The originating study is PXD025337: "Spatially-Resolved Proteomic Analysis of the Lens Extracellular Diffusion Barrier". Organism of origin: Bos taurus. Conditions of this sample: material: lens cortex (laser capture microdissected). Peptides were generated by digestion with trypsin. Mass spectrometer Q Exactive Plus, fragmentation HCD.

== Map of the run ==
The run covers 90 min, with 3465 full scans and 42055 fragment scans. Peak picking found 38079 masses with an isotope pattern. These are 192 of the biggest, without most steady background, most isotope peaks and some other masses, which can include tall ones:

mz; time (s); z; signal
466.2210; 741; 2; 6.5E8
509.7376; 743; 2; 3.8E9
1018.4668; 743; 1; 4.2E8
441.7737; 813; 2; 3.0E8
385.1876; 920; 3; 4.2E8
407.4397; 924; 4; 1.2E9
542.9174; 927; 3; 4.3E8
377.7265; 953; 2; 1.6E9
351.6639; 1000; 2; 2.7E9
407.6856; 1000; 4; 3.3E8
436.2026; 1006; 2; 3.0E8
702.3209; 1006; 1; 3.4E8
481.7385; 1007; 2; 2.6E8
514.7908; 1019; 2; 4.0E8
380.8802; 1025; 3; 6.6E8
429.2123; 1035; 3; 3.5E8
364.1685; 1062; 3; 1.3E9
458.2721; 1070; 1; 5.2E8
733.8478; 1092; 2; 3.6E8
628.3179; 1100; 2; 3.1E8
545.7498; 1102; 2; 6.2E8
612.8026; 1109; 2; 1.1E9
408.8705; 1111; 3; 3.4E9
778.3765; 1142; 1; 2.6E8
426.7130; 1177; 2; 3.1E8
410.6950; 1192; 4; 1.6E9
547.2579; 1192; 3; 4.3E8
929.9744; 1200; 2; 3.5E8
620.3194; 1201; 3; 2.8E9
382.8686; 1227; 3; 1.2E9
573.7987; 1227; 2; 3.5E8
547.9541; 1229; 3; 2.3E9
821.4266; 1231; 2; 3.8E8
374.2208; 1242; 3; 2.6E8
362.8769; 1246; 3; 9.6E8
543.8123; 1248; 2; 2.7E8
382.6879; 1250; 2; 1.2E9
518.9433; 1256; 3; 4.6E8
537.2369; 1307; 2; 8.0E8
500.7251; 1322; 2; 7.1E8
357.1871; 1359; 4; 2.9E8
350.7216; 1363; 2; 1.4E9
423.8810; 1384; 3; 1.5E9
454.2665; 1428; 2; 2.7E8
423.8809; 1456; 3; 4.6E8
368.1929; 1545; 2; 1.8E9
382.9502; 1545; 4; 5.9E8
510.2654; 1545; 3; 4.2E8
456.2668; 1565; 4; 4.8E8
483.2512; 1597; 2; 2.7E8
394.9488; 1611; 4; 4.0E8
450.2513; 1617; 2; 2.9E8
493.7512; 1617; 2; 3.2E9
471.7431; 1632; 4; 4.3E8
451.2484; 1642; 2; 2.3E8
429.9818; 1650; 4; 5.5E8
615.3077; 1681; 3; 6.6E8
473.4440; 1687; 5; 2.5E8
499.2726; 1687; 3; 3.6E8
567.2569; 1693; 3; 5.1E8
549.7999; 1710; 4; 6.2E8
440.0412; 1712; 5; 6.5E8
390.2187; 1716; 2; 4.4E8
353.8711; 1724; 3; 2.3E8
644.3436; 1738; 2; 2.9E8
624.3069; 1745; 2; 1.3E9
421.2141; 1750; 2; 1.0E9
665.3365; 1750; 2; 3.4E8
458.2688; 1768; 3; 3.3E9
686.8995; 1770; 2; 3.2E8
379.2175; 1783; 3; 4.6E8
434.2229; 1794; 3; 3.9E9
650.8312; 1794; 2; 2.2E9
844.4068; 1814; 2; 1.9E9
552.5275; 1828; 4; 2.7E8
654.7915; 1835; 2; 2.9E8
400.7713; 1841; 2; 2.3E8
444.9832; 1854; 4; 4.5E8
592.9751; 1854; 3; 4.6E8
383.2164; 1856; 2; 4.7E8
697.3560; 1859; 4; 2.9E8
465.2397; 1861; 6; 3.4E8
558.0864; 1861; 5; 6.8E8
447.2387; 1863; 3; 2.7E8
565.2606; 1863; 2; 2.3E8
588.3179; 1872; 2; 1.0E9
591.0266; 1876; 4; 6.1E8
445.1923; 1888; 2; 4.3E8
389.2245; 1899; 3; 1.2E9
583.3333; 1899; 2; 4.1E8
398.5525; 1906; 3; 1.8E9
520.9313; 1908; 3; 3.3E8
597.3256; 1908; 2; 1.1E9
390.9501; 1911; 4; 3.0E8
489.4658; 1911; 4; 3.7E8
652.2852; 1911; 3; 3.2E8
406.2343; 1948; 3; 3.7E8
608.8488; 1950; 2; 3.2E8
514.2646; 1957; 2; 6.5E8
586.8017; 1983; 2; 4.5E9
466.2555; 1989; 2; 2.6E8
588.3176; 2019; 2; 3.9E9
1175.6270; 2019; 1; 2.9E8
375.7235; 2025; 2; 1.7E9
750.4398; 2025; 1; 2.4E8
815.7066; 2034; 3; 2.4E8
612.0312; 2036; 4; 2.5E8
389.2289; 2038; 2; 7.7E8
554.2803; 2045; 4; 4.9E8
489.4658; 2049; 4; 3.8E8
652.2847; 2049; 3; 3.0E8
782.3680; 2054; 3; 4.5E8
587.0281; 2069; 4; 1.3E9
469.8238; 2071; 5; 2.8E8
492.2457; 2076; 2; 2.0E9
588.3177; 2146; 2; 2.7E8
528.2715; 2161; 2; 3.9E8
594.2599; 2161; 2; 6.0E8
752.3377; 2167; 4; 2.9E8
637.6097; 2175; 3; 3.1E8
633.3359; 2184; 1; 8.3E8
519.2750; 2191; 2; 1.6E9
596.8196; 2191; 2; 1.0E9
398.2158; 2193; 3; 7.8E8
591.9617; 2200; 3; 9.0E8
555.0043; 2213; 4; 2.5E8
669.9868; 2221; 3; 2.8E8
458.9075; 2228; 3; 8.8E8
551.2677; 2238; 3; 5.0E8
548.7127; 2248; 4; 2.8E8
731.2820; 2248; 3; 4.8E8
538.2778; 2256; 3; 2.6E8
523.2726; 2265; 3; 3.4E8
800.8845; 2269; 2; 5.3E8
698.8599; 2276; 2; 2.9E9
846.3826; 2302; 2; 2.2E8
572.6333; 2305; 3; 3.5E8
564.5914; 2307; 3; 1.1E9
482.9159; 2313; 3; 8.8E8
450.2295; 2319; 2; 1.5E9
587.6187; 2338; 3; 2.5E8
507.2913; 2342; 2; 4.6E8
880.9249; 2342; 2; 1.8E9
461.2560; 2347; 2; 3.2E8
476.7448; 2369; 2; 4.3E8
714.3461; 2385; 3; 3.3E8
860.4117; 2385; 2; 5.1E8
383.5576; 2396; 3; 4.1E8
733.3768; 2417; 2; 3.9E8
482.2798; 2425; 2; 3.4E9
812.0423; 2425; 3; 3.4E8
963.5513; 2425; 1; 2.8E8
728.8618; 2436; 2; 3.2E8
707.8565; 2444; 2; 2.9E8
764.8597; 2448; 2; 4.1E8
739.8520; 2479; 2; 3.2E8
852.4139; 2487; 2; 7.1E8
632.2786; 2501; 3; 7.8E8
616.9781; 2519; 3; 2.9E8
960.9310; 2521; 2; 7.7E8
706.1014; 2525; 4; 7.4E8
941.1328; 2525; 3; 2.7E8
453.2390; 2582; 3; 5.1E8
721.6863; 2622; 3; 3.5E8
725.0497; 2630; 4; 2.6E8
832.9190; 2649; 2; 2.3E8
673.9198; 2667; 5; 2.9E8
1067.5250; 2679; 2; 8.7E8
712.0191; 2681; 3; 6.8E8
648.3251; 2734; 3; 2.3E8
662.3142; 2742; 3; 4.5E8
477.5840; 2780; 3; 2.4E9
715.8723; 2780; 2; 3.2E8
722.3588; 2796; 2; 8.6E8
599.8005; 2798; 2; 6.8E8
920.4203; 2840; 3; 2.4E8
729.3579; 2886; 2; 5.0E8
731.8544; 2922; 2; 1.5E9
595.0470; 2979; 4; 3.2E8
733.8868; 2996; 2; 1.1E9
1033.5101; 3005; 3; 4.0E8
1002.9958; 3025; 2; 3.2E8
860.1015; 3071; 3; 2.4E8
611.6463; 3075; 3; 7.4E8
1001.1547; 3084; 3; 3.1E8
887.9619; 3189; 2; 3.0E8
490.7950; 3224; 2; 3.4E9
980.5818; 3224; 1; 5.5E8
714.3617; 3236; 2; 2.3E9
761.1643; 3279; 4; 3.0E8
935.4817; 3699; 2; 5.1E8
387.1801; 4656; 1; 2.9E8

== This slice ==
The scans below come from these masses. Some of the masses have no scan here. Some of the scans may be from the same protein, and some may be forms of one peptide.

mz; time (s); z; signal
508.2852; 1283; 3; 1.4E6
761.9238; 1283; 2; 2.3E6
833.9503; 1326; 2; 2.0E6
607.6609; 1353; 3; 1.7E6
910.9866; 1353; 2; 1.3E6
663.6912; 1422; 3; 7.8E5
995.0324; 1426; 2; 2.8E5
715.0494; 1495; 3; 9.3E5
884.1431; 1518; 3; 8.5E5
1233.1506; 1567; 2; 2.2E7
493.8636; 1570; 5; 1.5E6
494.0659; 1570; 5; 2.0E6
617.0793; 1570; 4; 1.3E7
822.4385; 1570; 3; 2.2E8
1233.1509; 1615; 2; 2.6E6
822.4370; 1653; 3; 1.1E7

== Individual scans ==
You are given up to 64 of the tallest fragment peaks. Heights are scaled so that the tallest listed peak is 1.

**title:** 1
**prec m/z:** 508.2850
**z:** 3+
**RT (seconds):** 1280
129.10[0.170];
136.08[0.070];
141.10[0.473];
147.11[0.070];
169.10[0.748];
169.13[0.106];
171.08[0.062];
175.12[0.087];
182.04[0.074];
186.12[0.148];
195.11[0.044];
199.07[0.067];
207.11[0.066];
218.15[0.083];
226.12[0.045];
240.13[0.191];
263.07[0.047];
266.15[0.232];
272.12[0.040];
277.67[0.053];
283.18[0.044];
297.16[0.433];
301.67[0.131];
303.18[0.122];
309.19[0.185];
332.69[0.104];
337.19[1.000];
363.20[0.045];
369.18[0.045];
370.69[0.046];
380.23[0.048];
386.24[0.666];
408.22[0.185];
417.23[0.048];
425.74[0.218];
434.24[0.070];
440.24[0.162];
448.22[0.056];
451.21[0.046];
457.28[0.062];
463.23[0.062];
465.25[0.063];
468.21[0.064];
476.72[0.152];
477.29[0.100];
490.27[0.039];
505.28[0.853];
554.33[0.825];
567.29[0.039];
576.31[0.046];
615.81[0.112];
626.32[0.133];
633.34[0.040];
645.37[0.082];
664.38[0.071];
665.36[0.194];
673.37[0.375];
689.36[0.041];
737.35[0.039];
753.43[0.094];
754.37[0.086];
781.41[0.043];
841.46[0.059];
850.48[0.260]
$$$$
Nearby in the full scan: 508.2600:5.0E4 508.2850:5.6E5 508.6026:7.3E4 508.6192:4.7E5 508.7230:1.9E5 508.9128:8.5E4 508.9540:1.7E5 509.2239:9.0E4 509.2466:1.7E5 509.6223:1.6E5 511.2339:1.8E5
Interpreted peaks: y1 (147.11); y2 (218.15); y4 (386.24); y5 (457.28); y6 (554.33); y6²⁺ (277.67); y8 (753.43); y9 (850.48); y9²⁺ (425.74); b2 (169.10); b3 (266.15); b4 (337.19); b5 (434.24); b6 (505.28); b8 (673.37); b10 (841.46); y1-H2O (129.10); y7-NH3 (665.36); y9-NH3²⁺ (417.23); a2 (141.10); a4 (309.19); a6 (477.29); a8 (645.37); internal-QP (226.12); internal-APA (240.13); internal-PAQ (297.16); internal-PAPAA (408.22); internal-PAPAQ (465.25)
Sequence: PAPAPAPAPAQPAPAAK
Probability correct: 0.99
Other candidates: none in contention
From: Beta-crystallin B1 (CRYBB1, P07318)

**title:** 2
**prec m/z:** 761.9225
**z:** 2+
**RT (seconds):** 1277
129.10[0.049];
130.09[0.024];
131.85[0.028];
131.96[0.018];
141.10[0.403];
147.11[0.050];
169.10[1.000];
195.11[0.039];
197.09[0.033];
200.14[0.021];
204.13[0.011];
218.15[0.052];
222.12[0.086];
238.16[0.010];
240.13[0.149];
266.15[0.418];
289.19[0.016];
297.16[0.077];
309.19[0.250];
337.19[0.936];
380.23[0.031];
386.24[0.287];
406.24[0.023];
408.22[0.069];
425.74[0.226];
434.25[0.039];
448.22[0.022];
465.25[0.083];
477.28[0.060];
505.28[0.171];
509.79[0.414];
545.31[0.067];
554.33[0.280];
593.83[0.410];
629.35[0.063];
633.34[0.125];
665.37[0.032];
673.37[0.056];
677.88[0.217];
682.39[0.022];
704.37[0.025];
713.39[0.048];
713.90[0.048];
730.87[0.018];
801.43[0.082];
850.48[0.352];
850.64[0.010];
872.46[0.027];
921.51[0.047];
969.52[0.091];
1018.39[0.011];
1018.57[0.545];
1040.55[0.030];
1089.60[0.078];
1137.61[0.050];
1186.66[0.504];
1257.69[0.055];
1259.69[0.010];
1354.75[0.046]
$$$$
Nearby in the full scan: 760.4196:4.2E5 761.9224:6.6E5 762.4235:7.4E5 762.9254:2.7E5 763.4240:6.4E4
The same neutral mass as scan 1, in a different charge state and at about the same time. The peaks in common include scan 1's b6, b8, y1, y2, y4, y6, y9 and y9²⁺.
Interpreted peaks: y1 (147.11); y2 (218.15); y3 (289.19); y4 (386.24); y6 (554.33); y7 (682.39); y9 (850.48); y9²⁺ (425.74); y10 (921.51); y11 (1018.57); y11²⁺ (509.79); y12 (1089.60); y12²⁺ (545.31); y13 (1186.66); y13²⁺ (593.83); y14 (1257.69); y14²⁺ (629.35); y15 (1354.75); y15²⁺ (677.88); y16²⁺ (713.39); b2 (169.10); b3 (266.15); b4 (337.19); b6 (505.28); b8 (673.37); b11 (969.52); b13 (1137.61); y1-H2O (129.10); y1-NH3 (130.09); y2-H2O (200.14); y7-NH3 (665.37); a2 (141.10); a3 (238.16); a4 (309.19); a6 (477.28); internal-APA (240.13); internal-PAQ (297.16); internal-PAPAA (408.22); internal-PAPAQ (465.25); y16²⁺ 13C (713.90)
Sequence: PAPAPAPAPAQPAPAAK
Probability correct: 0.99
Other candidates: none in contention
From: Beta-crystallin B1 (CRYBB1, P07318)

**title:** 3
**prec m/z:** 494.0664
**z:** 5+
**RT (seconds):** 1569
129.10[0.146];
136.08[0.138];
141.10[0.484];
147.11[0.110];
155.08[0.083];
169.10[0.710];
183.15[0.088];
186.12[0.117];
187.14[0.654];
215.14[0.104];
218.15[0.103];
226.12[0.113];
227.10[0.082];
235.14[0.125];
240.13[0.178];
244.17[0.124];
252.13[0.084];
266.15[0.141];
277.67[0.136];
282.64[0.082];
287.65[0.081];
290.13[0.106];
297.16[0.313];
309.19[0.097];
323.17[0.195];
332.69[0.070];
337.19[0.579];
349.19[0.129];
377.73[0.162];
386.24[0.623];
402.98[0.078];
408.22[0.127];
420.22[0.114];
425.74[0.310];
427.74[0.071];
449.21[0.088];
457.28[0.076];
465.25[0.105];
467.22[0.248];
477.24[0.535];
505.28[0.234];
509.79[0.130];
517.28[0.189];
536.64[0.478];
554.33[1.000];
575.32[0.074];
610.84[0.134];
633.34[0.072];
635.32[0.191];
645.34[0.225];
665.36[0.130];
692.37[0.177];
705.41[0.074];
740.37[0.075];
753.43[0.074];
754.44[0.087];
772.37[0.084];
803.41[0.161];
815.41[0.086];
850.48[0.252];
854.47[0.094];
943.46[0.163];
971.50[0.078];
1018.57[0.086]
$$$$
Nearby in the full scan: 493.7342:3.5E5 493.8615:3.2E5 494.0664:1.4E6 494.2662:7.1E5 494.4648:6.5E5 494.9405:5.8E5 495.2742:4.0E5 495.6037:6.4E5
Interpreted peaks: y1 (147.11); y2 (218.15); y4 (386.24); y5 (457.28); y6 (554.33); y6²⁺ (277.67); y8 (753.43); y9 (850.48); y9²⁺ (425.74); y11 (1018.57); y11²⁺ (509.79); b3 (226.12); b4 (323.17); b5 (420.22); b6 (477.24); b8 (645.34); b12 (943.46); y1-H2O (129.10); y7-NH3 (665.36); internal-APA (240.13); internal-GPP (252.13); internal-PAP (266.15); internal-PAQ (297.16); internal-PAPA (337.19); internal-GPPP (349.19); internal-PAPAA (408.22); internal-PAPAQ (465.25); internal-PAPGSG (467.22); internal-PAPAPA (505.28); internal-PPPGPA (517.28)
Sequence: AGPPPGPAPGSGPAPAPAPAPAQPAPAAK at M+1
Probability correct: 0.99
Other candidates: none in contention
From: Beta-crystallin B1 (CRYBB1, P07318)

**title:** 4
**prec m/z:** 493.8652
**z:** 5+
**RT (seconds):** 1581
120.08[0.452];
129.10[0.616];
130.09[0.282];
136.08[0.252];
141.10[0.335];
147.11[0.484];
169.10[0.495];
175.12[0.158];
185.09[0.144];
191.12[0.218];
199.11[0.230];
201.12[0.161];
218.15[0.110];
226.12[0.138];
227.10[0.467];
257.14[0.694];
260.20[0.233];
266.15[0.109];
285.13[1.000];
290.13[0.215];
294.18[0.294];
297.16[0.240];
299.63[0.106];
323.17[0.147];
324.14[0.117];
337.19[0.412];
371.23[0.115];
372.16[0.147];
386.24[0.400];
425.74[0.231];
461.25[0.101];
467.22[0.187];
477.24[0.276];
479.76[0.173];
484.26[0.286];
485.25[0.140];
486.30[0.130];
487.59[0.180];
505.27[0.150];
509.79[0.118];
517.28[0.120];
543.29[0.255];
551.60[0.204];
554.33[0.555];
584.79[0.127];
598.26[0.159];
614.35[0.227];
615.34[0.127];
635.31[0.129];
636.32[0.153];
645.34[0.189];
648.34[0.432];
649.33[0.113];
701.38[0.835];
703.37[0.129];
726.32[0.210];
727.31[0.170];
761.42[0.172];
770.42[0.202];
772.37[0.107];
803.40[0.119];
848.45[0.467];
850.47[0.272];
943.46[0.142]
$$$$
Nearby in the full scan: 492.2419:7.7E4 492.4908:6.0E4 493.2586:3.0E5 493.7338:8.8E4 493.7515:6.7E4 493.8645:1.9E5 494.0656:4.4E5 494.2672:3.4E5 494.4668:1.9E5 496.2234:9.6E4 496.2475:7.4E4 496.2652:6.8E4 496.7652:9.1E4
Relative to scan 1, the neutral mass is about 942.46 Da heavier. Shared peaks include that scan's y1, y2, y4, y6, y9 and y9²⁺.
Interpreted peaks: y1 (147.11); y2 (218.15); y4 (386.24); y6 (554.33); y9 (850.47); y9²⁺ (425.74); y11²⁺ (509.79); b3 (226.12); b4 (323.17); b6 (477.24); b8 (645.34); b12 (943.46); y1-H2O (129.10); y1-NH3 (130.09); y2-NH3 (201.12); internal-PAP (266.15); internal-PAQ (297.16); internal-PAPA (337.19); internal-PAPGSG (467.22); internal-PAPAPA (505.27); internal-PPPGPA (517.28)
Sequence: AGPPPGPAPGSGPAPAPAPAPAQPAPAAK
Probability correct: 0.90
Other candidates: none in contention
From: Beta-crystallin B1 (CRYBB1, P07318)

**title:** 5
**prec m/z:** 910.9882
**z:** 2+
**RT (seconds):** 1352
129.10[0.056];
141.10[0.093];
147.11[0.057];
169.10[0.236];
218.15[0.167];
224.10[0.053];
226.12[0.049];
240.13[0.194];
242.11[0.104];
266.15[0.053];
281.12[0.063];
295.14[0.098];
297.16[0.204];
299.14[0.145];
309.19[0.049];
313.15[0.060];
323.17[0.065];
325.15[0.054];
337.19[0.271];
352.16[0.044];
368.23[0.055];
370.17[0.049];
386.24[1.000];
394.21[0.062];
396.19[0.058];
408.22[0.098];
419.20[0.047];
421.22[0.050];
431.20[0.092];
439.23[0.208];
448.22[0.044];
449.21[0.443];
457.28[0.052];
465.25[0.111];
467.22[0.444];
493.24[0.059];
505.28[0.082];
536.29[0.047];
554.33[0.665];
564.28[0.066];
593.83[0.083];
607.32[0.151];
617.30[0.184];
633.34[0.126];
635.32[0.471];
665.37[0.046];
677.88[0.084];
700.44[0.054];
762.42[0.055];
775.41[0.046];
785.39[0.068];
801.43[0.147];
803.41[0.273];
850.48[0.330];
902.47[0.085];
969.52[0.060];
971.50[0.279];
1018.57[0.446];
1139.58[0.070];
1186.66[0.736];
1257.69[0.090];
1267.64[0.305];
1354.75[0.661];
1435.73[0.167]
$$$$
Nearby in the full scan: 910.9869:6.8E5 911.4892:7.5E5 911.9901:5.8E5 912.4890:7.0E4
Compared with scan 1, the neutral mass is about 298.13 Da heavier. Shared peaks include that scan's y1, y2, y4, y5, y6 and y9. Shifted by that mass: that scan's b2 to 467.22 (b6 here), b3 to 564.28 (b7 here), b4 to 635.32 (b8 here), b6 to 803.41 (b10 here), b8 to 971.50 (b12 here).
Interpreted peaks: y1 (147.11); y2 (218.15); y4 (386.24); y5 (457.28); y6 (554.33); y9 (850.48); y11 (1018.57); y13 (1186.66); y13²⁺ (593.83); y14 (1257.69); y15 (1354.75); y15²⁺ (677.88); b3 (242.11); b4 (299.14); b5 (396.19); b6 (467.22); b7 (564.28); b8 (635.32); b10 (803.41); b12 (971.50); b14 (1139.58); b15 (1267.64); b17 (1435.73); y1-H2O (129.10); y4-H2O (368.23); y7-NH3 (665.37); b3-H2O (224.10); b4-H2O (281.12); b6-H2O (449.21); b8-H2O (617.30); b10-H2O (785.39); a6 (439.23); a7 (536.29); a8 (607.32); a10 (775.41); parent-NH3²⁺ (902.47); internal-PA-CO (141.10); internal-PA (169.10); internal-QP (226.12); internal-APA (240.13); internal-PAP (266.15); internal-PAQ (297.16); internal-SGPA (313.15); internal-GPAP (323.17); internal-PAPA (337.19); internal-PAQP (394.21); internal-PAPAA (408.22); internal-PAPAQ (465.25); internal-PAPAPA (505.28)
Sequence: PGSGPAPAPAPAPAQPAPAAK
Probability correct: 0.99
Other candidates: none in contention
From: Beta-crystallin B1 (CRYBB1, P07318)

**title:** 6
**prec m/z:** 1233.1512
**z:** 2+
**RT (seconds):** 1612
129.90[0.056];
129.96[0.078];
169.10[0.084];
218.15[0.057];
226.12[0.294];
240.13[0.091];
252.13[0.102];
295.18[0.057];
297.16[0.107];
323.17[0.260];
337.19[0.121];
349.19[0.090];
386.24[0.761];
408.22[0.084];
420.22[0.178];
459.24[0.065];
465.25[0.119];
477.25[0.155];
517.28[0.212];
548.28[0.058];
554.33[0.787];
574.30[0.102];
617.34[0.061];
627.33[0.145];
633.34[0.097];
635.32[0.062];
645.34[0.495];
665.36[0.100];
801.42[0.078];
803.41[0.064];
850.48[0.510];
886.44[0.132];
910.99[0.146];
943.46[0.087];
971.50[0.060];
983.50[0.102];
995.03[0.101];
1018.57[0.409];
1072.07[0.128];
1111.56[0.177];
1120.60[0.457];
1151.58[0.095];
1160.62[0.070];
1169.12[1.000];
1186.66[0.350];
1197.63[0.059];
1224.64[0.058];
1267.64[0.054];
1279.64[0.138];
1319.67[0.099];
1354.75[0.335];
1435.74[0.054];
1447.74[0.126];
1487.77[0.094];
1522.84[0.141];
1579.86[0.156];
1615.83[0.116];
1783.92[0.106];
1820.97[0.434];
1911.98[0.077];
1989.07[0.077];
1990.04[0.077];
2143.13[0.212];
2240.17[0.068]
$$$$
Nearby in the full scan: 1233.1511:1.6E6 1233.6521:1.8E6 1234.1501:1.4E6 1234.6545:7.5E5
The same neutral mass as scan 4, in a different charge state. Shared peaks include scan 4's b4, b6, b8, b12, y2, y4, y6 and y9.
Interpreted peaks: y2 (218.15); y4 (386.24); y6 (554.33); y9 (850.48); y11 (1018.57); y13 (1186.66); y15 (1354.75); y17 (1522.84); y18 (1579.86); y21 (1820.97); y21²⁺ (910.99); y23 (1989.07); y23²⁺ (995.03); y25 (2143.13); y25²⁺ (1072.07); y26 (2240.17); y26²⁺ (1120.60); y27²⁺ (1169.12); y28²⁺ (1197.63); b3 (226.12); b4 (323.17); b5 (420.22); b6 (477.25); b7 (574.30); b8 (645.34); b11 (886.44); b12 (943.46); b14 (1111.56); b16 (1279.64); b18 (1447.74); b20 (1615.83); b22 (1783.92); b23 (1911.98); y7-NH3 (665.36); y27-NH3²⁺ (1160.62); b6-H2O (459.24); b8-H2O (627.33); a4 (295.18); a8 (617.34); parent-NH3²⁺ (1224.64); internal-PA (169.10); internal-APA (240.13); internal-GPP (252.13); internal-PAQ (297.16); internal-PAPA (337.19); internal-GPPP (349.19); internal-PAPAA (408.22); internal-PAPAQ (465.25); internal-PPPGPA (517.28)
Sequence: AGPPPGPAPGSGPAPAPAPAPAQPAPAAK
Probability correct: 0.99
Other candidates: none in contention
From: Beta-crystallin B1 (CRYBB1, P07318)

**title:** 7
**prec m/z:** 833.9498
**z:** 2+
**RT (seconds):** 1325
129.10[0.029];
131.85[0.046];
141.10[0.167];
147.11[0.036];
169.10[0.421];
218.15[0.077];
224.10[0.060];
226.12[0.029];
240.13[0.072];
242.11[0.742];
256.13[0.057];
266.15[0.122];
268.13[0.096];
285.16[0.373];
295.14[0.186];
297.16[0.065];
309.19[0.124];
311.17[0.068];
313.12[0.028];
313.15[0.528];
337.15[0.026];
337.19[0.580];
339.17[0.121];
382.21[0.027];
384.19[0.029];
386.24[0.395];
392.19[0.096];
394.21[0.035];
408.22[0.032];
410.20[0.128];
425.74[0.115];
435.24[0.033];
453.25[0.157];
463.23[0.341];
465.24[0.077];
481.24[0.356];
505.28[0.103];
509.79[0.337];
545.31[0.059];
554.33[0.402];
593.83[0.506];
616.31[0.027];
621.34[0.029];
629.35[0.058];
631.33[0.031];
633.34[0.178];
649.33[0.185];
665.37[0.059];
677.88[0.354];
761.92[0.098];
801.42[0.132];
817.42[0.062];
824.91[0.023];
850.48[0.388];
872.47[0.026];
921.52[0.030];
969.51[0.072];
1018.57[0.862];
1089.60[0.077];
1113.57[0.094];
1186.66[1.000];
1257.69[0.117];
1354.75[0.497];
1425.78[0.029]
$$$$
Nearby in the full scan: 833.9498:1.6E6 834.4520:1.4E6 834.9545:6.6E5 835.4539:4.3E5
Compared with scan 1, the neutral mass is about 144.05 Da heavier. Recurring here: scan 1's y1, y2, y4, y6, y9 and y9²⁺. Shifted by that mass: scan 1's b2 to 313.15 (b4 here), b3 to 410.20 (b5 here), b4 to 481.24 (b6 here), b6 to 649.33 (b8 here), b8 to 817.42 (b10 here).
Interpreted peaks: y1 (147.11); y2 (218.15); y4 (386.24); y6 (554.33); y9 (850.48); y9²⁺ (425.74); y10 (921.52); y11 (1018.57); y11²⁺ (509.79); y12 (1089.60); y12²⁺ (545.31); y13 (1186.66); y13²⁺ (593.83); y14 (1257.69); y14²⁺ (629.35); y15 (1354.75); y15²⁺ (677.88); y16 (1425.78); y17²⁺ (761.92); b3 (242.11); b4 (313.15); b5 (410.20); b6 (481.24); b8 (649.33); b10 (817.42); b13 (1113.57); y1-H2O (129.10); y7-NH3 (665.37); b3-H2O (224.10); b4-H2O (295.14); b5-H2O (392.19); b6-H2O (463.23); a4 (285.16); a5 (382.21); a6 (453.25); a8 (621.34); internal-PA-CO (141.10); internal-PA (169.10); internal-QP (226.12); internal-APA (240.13); internal-PAP (266.15); internal-PAQ (297.16); internal-APAA (311.17); internal-PAPA (337.19); internal-PAQP (394.21); internal-PAPAA (408.22); internal-PAPAQ (465.24); internal-PAPAPA (505.28)
Sequence: SGPAPAPAPAPAQPAPAAK
Probability correct: 0.99
Other candidates: none in contention
From: Beta-crystallin B1 (CRYBB1, P07318)

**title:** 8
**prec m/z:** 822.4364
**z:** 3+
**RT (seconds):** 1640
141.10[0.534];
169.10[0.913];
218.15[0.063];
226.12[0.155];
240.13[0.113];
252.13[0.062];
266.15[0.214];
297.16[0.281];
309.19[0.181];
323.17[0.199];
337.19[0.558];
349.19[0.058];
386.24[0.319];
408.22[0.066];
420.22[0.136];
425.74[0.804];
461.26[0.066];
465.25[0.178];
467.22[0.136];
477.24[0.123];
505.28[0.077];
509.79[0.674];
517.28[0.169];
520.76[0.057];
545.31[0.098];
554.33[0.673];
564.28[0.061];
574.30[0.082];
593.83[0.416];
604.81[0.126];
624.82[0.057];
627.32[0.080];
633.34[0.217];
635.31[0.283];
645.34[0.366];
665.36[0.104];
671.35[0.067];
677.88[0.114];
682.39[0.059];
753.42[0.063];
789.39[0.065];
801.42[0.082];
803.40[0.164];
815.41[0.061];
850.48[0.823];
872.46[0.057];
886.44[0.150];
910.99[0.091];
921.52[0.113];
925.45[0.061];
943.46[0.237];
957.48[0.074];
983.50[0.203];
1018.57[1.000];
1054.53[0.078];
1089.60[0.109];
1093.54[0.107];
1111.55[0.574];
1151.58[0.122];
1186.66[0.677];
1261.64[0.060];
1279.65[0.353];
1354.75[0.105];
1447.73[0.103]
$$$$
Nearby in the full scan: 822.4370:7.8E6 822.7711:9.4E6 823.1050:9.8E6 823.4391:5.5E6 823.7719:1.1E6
The same neutral mass as scan 6, at another charge and at about the same time. Shared peaks include scan 6's y2, y4, y6, y9, y11, y13, y15 and y21²⁺.
Interpreted peaks: y2 (218.15); y4 (386.24); y6 (554.33); y7 (682.39); y8 (753.42); y9 (850.48); y9²⁺ (425.74); y10 (921.52); y10²⁺ (461.26); y11 (1018.57); y11²⁺ (509.79); y12 (1089.60); y12²⁺ (545.31); y13 (1186.66); y13²⁺ (593.83); y15 (1354.75); y15²⁺ (677.88); y21²⁺ (910.99); b3 (226.12); b4 (323.17); b5 (420.22); b6 (477.24); b7 (574.30); b8 (645.34); b11 (886.44); b12 (943.46); b14 (1111.55); b16 (1279.65); b18 (1447.73); y7-NH3 (665.36); b8-H2O (627.32); b12-H2O (925.45); b14-H2O (1093.54); b16-H2O (1261.64); internal-PA-CO (141.10); internal-PA (169.10); internal-APA (240.13); internal-GPP (252.13); internal-PAP (266.15); internal-PAQ (297.16); internal-PAPA (337.19); internal-GPPP (349.19); internal-PAPAA (408.22); internal-PAPAQ (465.25); internal-PAPGSG (467.22); internal-PAPAPA (505.28); internal-PPPGPA (517.28)
Sequence: AGPPPGPAPGSGPAPAPAPAPAQPAPAAK
Probability correct: 0.99
Other candidates: none in contention
From: Beta-crystallin B1 (CRYBB1, P07318)

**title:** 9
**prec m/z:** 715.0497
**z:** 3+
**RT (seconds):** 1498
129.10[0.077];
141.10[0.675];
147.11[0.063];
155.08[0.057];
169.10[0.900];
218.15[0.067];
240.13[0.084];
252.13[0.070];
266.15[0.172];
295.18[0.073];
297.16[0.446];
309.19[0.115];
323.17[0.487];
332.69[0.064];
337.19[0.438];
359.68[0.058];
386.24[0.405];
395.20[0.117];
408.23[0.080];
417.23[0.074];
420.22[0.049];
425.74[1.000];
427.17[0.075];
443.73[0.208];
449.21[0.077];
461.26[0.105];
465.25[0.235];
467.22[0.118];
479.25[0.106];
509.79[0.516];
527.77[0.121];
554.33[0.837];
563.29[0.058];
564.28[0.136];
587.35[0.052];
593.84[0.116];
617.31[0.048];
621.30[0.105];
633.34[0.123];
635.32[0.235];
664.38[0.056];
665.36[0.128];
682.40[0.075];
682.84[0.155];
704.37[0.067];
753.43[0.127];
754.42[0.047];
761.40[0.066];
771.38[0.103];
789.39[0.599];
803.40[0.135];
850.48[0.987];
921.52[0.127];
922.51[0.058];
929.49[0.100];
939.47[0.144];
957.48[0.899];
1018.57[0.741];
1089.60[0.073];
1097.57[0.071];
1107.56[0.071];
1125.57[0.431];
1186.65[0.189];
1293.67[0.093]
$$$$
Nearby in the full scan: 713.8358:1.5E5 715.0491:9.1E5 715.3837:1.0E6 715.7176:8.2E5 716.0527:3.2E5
Relative to scan 8, this peptide measures about 322.16 Da lighter. Recurring here: scan 8's y9²⁺, y10, y10²⁺, y11, y11²⁺, y12, y13 and y13²⁺. Moved by the same mass: scan 8's b6 to 155.08 (b2 here), b7 to 252.13 (b3 here), b8 to 323.17 (b4 here), b11 to 564.28 (b7 here), b12 to 621.30 (b8 here).
Interpreted peaks: y1 (147.11); y2 (218.15); y4 (386.24); y6 (554.33); y9 (850.48); y9²⁺ (425.74); y10 (921.52); y10²⁺ (461.26); y11 (1018.57); y11²⁺ (509.79); y12 (1089.60); y13 (1186.65); y13²⁺ (593.84); b2 (155.08); b3 (252.13); b4 (323.17); b5 (420.22); b7 (564.28); b8 (621.30); b10 (789.39); b12 (957.48); b14 (1125.57); b16 (1293.67); y1-H2O (129.10); y7-NH3 (665.36); y9-NH3²⁺ (417.23); b10-H2O (771.38); b12-H2O (939.47); b14-H2O (1107.56); a4 (295.18); a10 (761.40); a12 (929.49); a14 (1097.57); internal-PA-CO (141.10); internal-PA (169.10); internal-APA (240.13); internal-PAP (266.15); internal-PAQ (297.16); internal-PAPA (337.19); internal-PAPAA (408.23); internal-PAPAQ (465.25); internal-PAPGSG (467.22)
Sequence: PGPAPGSGPAPAPAPAPAQPAPAAK
Probability correct: 0.99
Other candidates: none in contention
From: Beta-crystallin B1 (CRYBB1, P07318)

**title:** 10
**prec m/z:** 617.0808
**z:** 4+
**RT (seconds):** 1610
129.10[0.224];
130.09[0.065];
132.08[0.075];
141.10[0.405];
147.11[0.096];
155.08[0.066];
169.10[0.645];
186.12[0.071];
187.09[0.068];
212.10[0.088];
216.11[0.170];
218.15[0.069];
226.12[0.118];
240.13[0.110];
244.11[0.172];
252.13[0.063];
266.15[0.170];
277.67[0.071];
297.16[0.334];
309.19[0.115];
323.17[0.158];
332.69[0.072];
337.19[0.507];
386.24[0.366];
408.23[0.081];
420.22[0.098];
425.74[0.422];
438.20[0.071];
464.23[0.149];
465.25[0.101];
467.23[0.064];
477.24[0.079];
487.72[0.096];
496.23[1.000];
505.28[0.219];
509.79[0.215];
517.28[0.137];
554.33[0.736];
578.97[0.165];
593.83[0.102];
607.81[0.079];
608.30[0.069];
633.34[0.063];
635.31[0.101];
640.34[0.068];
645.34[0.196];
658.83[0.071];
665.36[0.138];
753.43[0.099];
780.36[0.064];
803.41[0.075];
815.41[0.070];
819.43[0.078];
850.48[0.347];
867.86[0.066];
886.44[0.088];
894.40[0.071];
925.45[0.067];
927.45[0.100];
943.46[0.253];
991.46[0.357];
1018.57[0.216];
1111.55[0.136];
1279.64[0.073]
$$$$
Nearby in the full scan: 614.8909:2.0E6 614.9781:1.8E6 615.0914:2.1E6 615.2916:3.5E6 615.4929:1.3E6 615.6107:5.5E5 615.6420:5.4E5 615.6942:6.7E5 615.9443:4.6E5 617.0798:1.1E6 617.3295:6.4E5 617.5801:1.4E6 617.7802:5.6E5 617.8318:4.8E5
Same neutral mass as scan 4, at another charge and at about the same time. The peaks in common include that scan's b12, y1, y2, y4, y6, y9, y9²⁺ and y11²⁺.
Interpreted peaks: y1 (147.11); y2 (218.15); y4 (386.24); y6 (554.33); y6²⁺ (277.67); y8 (753.43); y9 (850.48); y9²⁺ (425.74); y11 (1018.57); y11²⁺ (509.79); y13²⁺ (593.83); b3 (226.12); b4 (323.17); b5 (420.22); b8 (645.34); b11 (886.44); b12 (943.46); b14 (1111.55); b16 (1279.64); y1-H2O (129.10); y1-NH3 (130.09); y7-NH3 (665.36); b12-H2O (925.45); internal-APA (240.13); internal-GPP (252.13); internal-PAP (266.15); internal-PAQ (297.16); internal-PAPA (337.19); internal-PAPAA (408.23); internal-PAPAQ (465.25); internal-PAPGSG (467.23); internal-PAPAPA (505.28); internal-PPPGPA (517.28)
Sequence: AGPPPGPAPGSGPAPAPAPAPAQPAPAAK
Probability correct: 0.99
Other candidates: none in contention
From: Beta-crystallin B1 (CRYBB1, P07318)

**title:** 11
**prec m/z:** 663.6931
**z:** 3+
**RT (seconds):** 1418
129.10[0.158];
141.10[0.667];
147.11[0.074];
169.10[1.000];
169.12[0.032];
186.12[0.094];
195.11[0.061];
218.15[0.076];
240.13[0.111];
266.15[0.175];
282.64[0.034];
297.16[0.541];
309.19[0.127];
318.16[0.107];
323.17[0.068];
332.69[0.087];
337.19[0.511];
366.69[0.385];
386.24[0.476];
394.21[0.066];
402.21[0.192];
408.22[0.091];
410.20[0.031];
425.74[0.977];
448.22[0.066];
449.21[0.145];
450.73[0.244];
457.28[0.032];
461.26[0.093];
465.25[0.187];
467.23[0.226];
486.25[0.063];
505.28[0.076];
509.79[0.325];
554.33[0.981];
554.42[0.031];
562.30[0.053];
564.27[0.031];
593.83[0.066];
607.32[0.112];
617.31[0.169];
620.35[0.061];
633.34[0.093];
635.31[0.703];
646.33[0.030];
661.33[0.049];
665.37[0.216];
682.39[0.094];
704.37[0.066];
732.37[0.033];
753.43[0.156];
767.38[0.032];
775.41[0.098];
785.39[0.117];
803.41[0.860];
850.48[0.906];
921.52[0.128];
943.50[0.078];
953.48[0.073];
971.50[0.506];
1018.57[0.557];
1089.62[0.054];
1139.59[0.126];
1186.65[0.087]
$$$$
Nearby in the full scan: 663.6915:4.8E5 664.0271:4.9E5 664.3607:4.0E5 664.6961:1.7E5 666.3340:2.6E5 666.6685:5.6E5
Relative to scan 9, the neutral mass is about 154.07 Da lighter. The peaks in common include scan 9's y9²⁺, y10, y10²⁺, y11, y11²⁺, y12, y13 and y13²⁺. Moved by the same mass: that scan's b4 to 169.10 (b2 here), b5 to 266.15 (b3 here), b7 to 410.20 (b5 here), b8 to 467.23 (b6 here), b10 to 635.31 (b8 here).
Interpreted peaks: y1 (147.11); y2 (218.15); y4 (386.24); y5 (457.28); y6 (554.33); y7 (682.39); y8 (753.43); y9 (850.48); y9²⁺ (425.74); y10 (921.52); y10²⁺ (461.26); y11 (1018.57); y11²⁺ (509.79); y12 (1089.62); y13 (1186.65); y13²⁺ (593.83); b2 (169.10); b3 (266.15); b4 (323.17); b5 (410.20); b6 (467.23); b7 (564.27); b8 (635.31); b9 (732.37); b10 (803.41); b12 (971.50); b14 (1139.59); y1-H2O (129.10); y7-NH3 (665.37); b6-H2O (449.21); b8-H2O (617.31); b10-H2O (785.39); b12-H2O (953.48); a2 (141.10); a8 (607.32); a9 (704.37); a10 (775.41); a12 (943.50); internal-APA (240.13); internal-PAQ (297.16); internal-PAPA (337.19); internal-PAQP (394.21); internal-PAPAA (408.22); internal-PAPAQ (465.25); internal-PAPAPA (505.28); internal-PAPAQP (562.30)
Sequence: PAPGSGPAPAPAPAPAQPAPAAK
Probability correct: 0.99
Other candidates: none in contention
From: Beta-crystallin B1 (CRYBB1, P07318)

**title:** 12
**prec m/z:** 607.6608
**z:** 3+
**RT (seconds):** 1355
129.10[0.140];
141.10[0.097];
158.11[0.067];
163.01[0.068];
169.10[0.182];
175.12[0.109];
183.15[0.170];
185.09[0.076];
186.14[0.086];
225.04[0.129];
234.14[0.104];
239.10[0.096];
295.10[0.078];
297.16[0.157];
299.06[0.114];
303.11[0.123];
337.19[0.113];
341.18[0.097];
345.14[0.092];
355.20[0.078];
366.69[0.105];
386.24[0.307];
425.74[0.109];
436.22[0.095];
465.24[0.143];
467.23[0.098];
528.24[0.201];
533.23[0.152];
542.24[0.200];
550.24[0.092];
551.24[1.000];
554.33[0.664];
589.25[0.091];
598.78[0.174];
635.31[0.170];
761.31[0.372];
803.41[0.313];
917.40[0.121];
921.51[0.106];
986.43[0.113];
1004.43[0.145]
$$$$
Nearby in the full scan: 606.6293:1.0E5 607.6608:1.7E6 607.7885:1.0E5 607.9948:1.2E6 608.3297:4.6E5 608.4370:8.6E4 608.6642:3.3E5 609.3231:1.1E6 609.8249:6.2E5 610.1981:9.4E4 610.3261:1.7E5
The same neutral mass as scan 5, at another charge and at about the same time. Recurring here: that scan's b6, b8, b10, y4 and y6.
Interpreted peaks: y4 (386.24); y6 (554.33); y9²⁺ (425.74); y10 (921.51); b6 (467.23); b8 (635.31); b10 (803.41); y1-H2O (129.10); internal-PAQ (297.16); internal-PAPA (337.19)
Sequence: PGSGPAPAPAPAPAQPAPAAK
Probability correct: 0.90
Other candidates: none in contention
From: Beta-crystallin B1 (CRYBB1, P07318)

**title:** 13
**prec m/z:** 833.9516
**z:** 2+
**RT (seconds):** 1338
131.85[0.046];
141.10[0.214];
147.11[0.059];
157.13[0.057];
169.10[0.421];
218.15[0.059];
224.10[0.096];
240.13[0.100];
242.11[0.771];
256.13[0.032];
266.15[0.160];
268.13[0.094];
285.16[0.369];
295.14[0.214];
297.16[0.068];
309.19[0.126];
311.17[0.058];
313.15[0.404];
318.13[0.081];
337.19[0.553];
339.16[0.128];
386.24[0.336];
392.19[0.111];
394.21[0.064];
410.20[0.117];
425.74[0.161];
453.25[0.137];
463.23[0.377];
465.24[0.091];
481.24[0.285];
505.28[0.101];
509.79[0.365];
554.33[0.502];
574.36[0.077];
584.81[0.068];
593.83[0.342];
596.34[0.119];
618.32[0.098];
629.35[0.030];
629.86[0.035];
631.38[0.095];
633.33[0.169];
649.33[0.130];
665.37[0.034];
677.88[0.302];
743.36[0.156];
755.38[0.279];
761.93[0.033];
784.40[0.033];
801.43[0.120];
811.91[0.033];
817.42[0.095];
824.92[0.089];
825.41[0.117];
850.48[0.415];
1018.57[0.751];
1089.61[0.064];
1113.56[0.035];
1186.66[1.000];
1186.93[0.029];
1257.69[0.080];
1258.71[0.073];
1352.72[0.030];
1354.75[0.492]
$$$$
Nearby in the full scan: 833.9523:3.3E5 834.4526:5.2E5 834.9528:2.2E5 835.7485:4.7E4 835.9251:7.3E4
The same precursor as scan 7 and at about the same time. Recurring here: scan 7's y12, y13, y13²⁺, y14, y14²⁺, y15, y15²⁺ and y17²⁺.
Interpreted peaks: y1 (147.11); y2 (218.15); y4 (386.24); y6 (554.33); y9 (850.48); y9²⁺ (425.74); y11 (1018.57); y11²⁺ (509.79); y12 (1089.61); y13 (1186.66); y13²⁺ (593.83); y14 (1257.69); y14²⁺ (629.35); y15 (1354.75); y15²⁺ (677.88); y17²⁺ (761.93); b3 (242.11); b4 (313.15); b5 (410.20); b6 (481.24); b8 (649.33); b10 (817.42); b13 (1113.56); y7-NH3 (665.37); b3-H2O (224.10); b4-H2O (295.14); b5-H2O (392.19); b6-H2O (463.23); a4 (285.16); a6 (453.25); internal-PA-CO (141.10); internal-PA (169.10); internal-APA (240.13); internal-PAP (266.15); internal-PAQ (297.16); internal-APAA (311.17); internal-PAPA (337.19); internal-PAQP (394.21); internal-PAPAQ (465.24); internal-PAPAPA (505.28); y14²⁺ 13C (629.86)
Sequence: SGPAPAPAPAPAQPAPAAK
Probability correct: 0.99
Other candidates: none in contention
From: Beta-crystallin B1 (CRYBB1, P07318)

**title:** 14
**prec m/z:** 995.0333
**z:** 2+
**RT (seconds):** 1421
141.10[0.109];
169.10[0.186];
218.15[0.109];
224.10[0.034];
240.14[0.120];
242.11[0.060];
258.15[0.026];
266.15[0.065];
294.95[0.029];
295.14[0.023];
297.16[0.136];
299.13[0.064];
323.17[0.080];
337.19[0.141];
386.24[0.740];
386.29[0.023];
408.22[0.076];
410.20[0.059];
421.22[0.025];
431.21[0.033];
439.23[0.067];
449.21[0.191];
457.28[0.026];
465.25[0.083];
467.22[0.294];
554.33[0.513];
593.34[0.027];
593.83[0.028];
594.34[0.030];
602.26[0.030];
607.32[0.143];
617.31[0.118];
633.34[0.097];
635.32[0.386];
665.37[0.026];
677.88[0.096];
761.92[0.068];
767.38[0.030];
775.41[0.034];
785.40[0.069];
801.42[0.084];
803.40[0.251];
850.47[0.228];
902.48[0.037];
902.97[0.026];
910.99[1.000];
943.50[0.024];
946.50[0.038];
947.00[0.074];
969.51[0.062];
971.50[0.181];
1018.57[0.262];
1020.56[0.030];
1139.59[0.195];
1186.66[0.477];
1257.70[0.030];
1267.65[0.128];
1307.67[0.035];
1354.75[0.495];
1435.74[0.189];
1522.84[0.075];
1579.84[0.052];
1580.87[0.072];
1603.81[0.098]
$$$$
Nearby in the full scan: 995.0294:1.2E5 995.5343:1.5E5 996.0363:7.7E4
The same neutral mass as scan 11, in a different charge state and at about the same time. Shared peaks include scan 11's y2, y4, y5, y6, y9, y11, y13 and y13²⁺.
Interpreted peaks: y2 (218.15); y4 (386.24); y5 (457.28); y6 (554.33); y9 (850.47); y11 (1018.57); y13 (1186.66); y13²⁺ (593.83); y14 (1257.70); y15 (1354.75); y15²⁺ (677.88); y17 (1522.84); y17²⁺ (761.92); y18 (1579.84); y21²⁺ (910.99); y22²⁺ (946.50); b2 (169.10); b3 (266.15); b4 (323.17); b5 (410.20); b6 (467.22); b8 (635.32); b10 (803.40); b12 (971.50); b14 (1139.59); b16 (1307.67); b17 (1435.74); b19 (1603.81); y7-NH3 (665.37); y21-NH3²⁺ (902.48); b6-H2O (449.21); b8-H2O (617.31); b10-H2O (785.40); a2 (141.10); a6 (439.23); a8 (607.32); a10 (775.41); a12 (943.50); internal-PGS-H2O (224.10); internal-APA (240.14); internal-PGS (242.11); internal-PAQ (297.16); internal-PGSG (299.13); internal-PAPA (337.19); internal-PAPAA (408.22); internal-PAPAQ (465.25); y13²⁺ 13C (594.34); y22²⁺ 13C (947.00)
Sequence: PAPGSGPAPAPAPAPAQPAPAAK
Probability correct: 0.99
Other candidates: none in contention
From: Beta-crystallin B1 (CRYBB1, P07318)

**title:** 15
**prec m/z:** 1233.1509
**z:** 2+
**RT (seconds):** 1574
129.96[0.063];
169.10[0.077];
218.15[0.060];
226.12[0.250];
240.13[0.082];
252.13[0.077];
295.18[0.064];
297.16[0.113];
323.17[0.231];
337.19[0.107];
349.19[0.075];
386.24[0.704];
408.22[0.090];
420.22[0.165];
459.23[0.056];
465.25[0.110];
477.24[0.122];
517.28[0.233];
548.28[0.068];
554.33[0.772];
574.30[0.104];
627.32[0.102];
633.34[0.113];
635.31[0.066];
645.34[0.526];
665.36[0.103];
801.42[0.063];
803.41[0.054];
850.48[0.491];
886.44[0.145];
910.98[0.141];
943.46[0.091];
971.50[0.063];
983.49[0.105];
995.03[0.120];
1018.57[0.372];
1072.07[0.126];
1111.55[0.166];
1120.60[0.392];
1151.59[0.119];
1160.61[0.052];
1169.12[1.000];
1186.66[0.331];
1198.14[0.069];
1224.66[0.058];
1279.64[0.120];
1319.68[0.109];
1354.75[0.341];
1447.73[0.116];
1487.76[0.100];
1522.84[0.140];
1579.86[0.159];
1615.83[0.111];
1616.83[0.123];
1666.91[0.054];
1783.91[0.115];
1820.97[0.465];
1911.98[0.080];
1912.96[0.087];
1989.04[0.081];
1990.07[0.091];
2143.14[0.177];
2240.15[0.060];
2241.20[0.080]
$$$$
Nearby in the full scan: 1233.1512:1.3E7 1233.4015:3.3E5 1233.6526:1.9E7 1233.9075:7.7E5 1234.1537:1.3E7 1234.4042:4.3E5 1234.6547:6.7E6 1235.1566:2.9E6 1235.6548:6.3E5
The same neutral mass as scan 8, at another charge. Shared peaks include scan 8's y2, y4, y6, y9, y11, y13, y15 and y21²⁺.
Interpreted peaks: y2 (218.15); y4 (386.24); y6 (554.33); y9 (850.48); y11 (1018.57); y13 (1186.66); y15 (1354.75); y17 (1522.84); y18 (1579.86); y19 (1666.91); y21 (1820.97); y21²⁺ (910.98); y23 (1989.04); y23²⁺ (995.03); y25 (2143.14); y25²⁺ (1072.07); y26²⁺ (1120.60); y27²⁺ (1169.12); b3 (226.12); b4 (323.17); b5 (420.22); b6 (477.24); b7 (574.30); b8 (645.34); b11 (886.44); b12 (943.46); b14 (1111.55); b16 (1279.64); b18 (1447.73); b20 (1615.83); b22 (1783.91); b23 (1911.98); y7-NH3 (665.36); y27-NH3²⁺ (1160.61); b6-H2O (459.23); b8-H2O (627.32); a4 (295.18); internal-PA (169.10); internal-APA (240.13); internal-GPP (252.13); internal-PAQ (297.16); internal-PAPA (337.19); internal-GPPP (349.19); internal-PAPAA (408.22); internal-PAPAQ (465.25); internal-PPPGPA (517.28); b20 13C (1616.83)
Sequence: AGPPPGPAPGSGPAPAPAPAPAQPAPAAK
Probability correct: 0.99
Other candidates: none in contention
From: Beta-crystallin B1 (CRYBB1, P07318)

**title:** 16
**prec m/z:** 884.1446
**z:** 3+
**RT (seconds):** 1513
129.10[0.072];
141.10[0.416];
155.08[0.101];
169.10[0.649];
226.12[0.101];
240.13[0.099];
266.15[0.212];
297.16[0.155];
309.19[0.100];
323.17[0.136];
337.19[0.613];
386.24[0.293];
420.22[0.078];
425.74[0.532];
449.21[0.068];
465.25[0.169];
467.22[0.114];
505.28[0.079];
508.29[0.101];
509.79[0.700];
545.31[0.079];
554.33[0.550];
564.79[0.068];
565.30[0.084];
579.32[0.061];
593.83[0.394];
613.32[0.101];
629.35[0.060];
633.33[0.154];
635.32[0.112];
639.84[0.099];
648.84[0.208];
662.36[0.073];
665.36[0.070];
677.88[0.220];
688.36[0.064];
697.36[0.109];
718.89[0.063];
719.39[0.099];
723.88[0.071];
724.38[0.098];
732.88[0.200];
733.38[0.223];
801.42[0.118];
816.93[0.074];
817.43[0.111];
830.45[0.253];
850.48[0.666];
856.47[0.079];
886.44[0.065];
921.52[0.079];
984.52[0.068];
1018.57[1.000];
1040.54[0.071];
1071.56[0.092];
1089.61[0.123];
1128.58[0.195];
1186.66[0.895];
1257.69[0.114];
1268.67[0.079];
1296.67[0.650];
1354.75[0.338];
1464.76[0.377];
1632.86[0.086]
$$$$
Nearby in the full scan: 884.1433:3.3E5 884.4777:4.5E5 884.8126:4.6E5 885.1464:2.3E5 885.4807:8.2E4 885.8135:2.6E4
Against scan 10, this peptide measures about 185.12 Da heavier. Shared peaks include scan 10's y4, y6, y9, y9²⁺, y11, y11²⁺ and y13²⁺. Shifted by that mass: scan 10's b4 to 508.29 (b6 here), b8 to 830.45 (b10 here), b11 to 1071.56 (b13 here), b12 to 1128.58 (b14 here), b14 to 1296.67 (b16 here).
Interpreted peaks: y4 (386.24); y6 (554.33); y9 (850.48); y9²⁺ (425.74); y10 (921.52); y11 (1018.57); y11²⁺ (509.79); y12 (1089.61); y12²⁺ (545.31); y13 (1186.66); y13²⁺ (593.83); y14 (1257.69); y14²⁺ (629.35); y15 (1354.75); y15²⁺ (677.88); b6 (508.29); b8 (662.36); b10 (830.45); b13 (1071.56); b14 (1128.58); b14²⁺ (564.79); b15²⁺ (613.32); b16 (1296.67); b16²⁺ (648.84); b17²⁺ (697.36); b18 (1464.76); b18²⁺ (732.88); b20 (1632.86); b20²⁺ (816.93); y1-H2O (129.10); y7-NH3 (665.36); b2-NH3 (169.10); b3-NH3 (240.13); b4-NH3 (297.16); b8-NH3²⁺ (323.17); b16-H2O²⁺ (639.84); b17-H2O²⁺ (688.36); b18-H2O²⁺ (723.88); b25-NH3²⁺ (1040.54); a16 (1268.67); internal-GP (155.08); internal-QP (226.12); internal-PAP (266.15); internal-PAPA (337.19); internal-PPGPA (420.22); internal-PAPAQ (465.25); internal-PAPGSG (467.22); internal-PAPAPA (505.28); b14²⁺ 13C (565.30); b18-H2O²⁺ 13C (724.38); b18²⁺ 13C (733.38); b20²⁺ 13C (817.43)
Sequence: GKAGPPPGPAPGSGPAPAPAPAPAQPAPAAK
Probability correct: 0.99
Other candidates: none in contention
From: Beta-crystallin B1 (CRYBB1, P07318)

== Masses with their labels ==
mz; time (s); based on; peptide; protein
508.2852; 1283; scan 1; PAPAPAPAPAQPAPAAK; CRYBB1
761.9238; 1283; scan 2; PAPAPAPAPAQPAPAAK; CRYBB1
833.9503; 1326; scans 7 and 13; SGPAPAPAPAPAQPAPAAK; CRYBB1
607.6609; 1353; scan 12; PGSGPAPAPAPAPAQPAPAAK; CRYBB1
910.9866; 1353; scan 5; PGSGPAPAPAPAPAQPAPAAK; CRYBB1
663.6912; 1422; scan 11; PAPGSGPAPAPAPAPAQPAPAAK; CRYBB1
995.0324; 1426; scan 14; PAPGSGPAPAPAPAPAQPAPAAK; CRYBB1
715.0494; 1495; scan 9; PGPAPGSGPAPAPAPAPAQPAPAAK; CRYBB1
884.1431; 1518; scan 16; GKAGPPPGPAPGSGPAPAPAPAPAQPAPAAK; CRYBB1
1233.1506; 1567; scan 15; AGPPPGPAPGSGPAPAPAPAPAQPAPAAK; CRYBB1
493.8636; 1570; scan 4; AGPPPGPAPGSGPAPAPAPAPAQPAPAAK; CRYBB1
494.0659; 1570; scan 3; AGPPPGPAPGSGPAPAPAPAPAQPAPAAK at M+1; CRYBB1
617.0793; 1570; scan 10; AGPPPGPAPGSGPAPAPAPAPAQPAPAAK; CRYBB1
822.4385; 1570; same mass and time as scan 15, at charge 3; AGPPPGPAPGSGPAPAPAPAPAQPAPAAK; CRYBB1
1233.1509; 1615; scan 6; AGPPPGPAPGSGPAPAPAPAPAQPAPAAK; CRYBB1
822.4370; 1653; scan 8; AGPPPGPAPGSGPAPAPAPAPAQPAPAAK; CRYBB1

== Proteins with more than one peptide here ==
- Scans 1, 2, 3, 4, 5, 6, 7, 8, 9, 10, 11, 12, 13, 14, 15 and 16: 7 peptides of Beta-crystallin B1 (CRYBB1, P07318). These scans cover residues 22-52 of its 253 residues.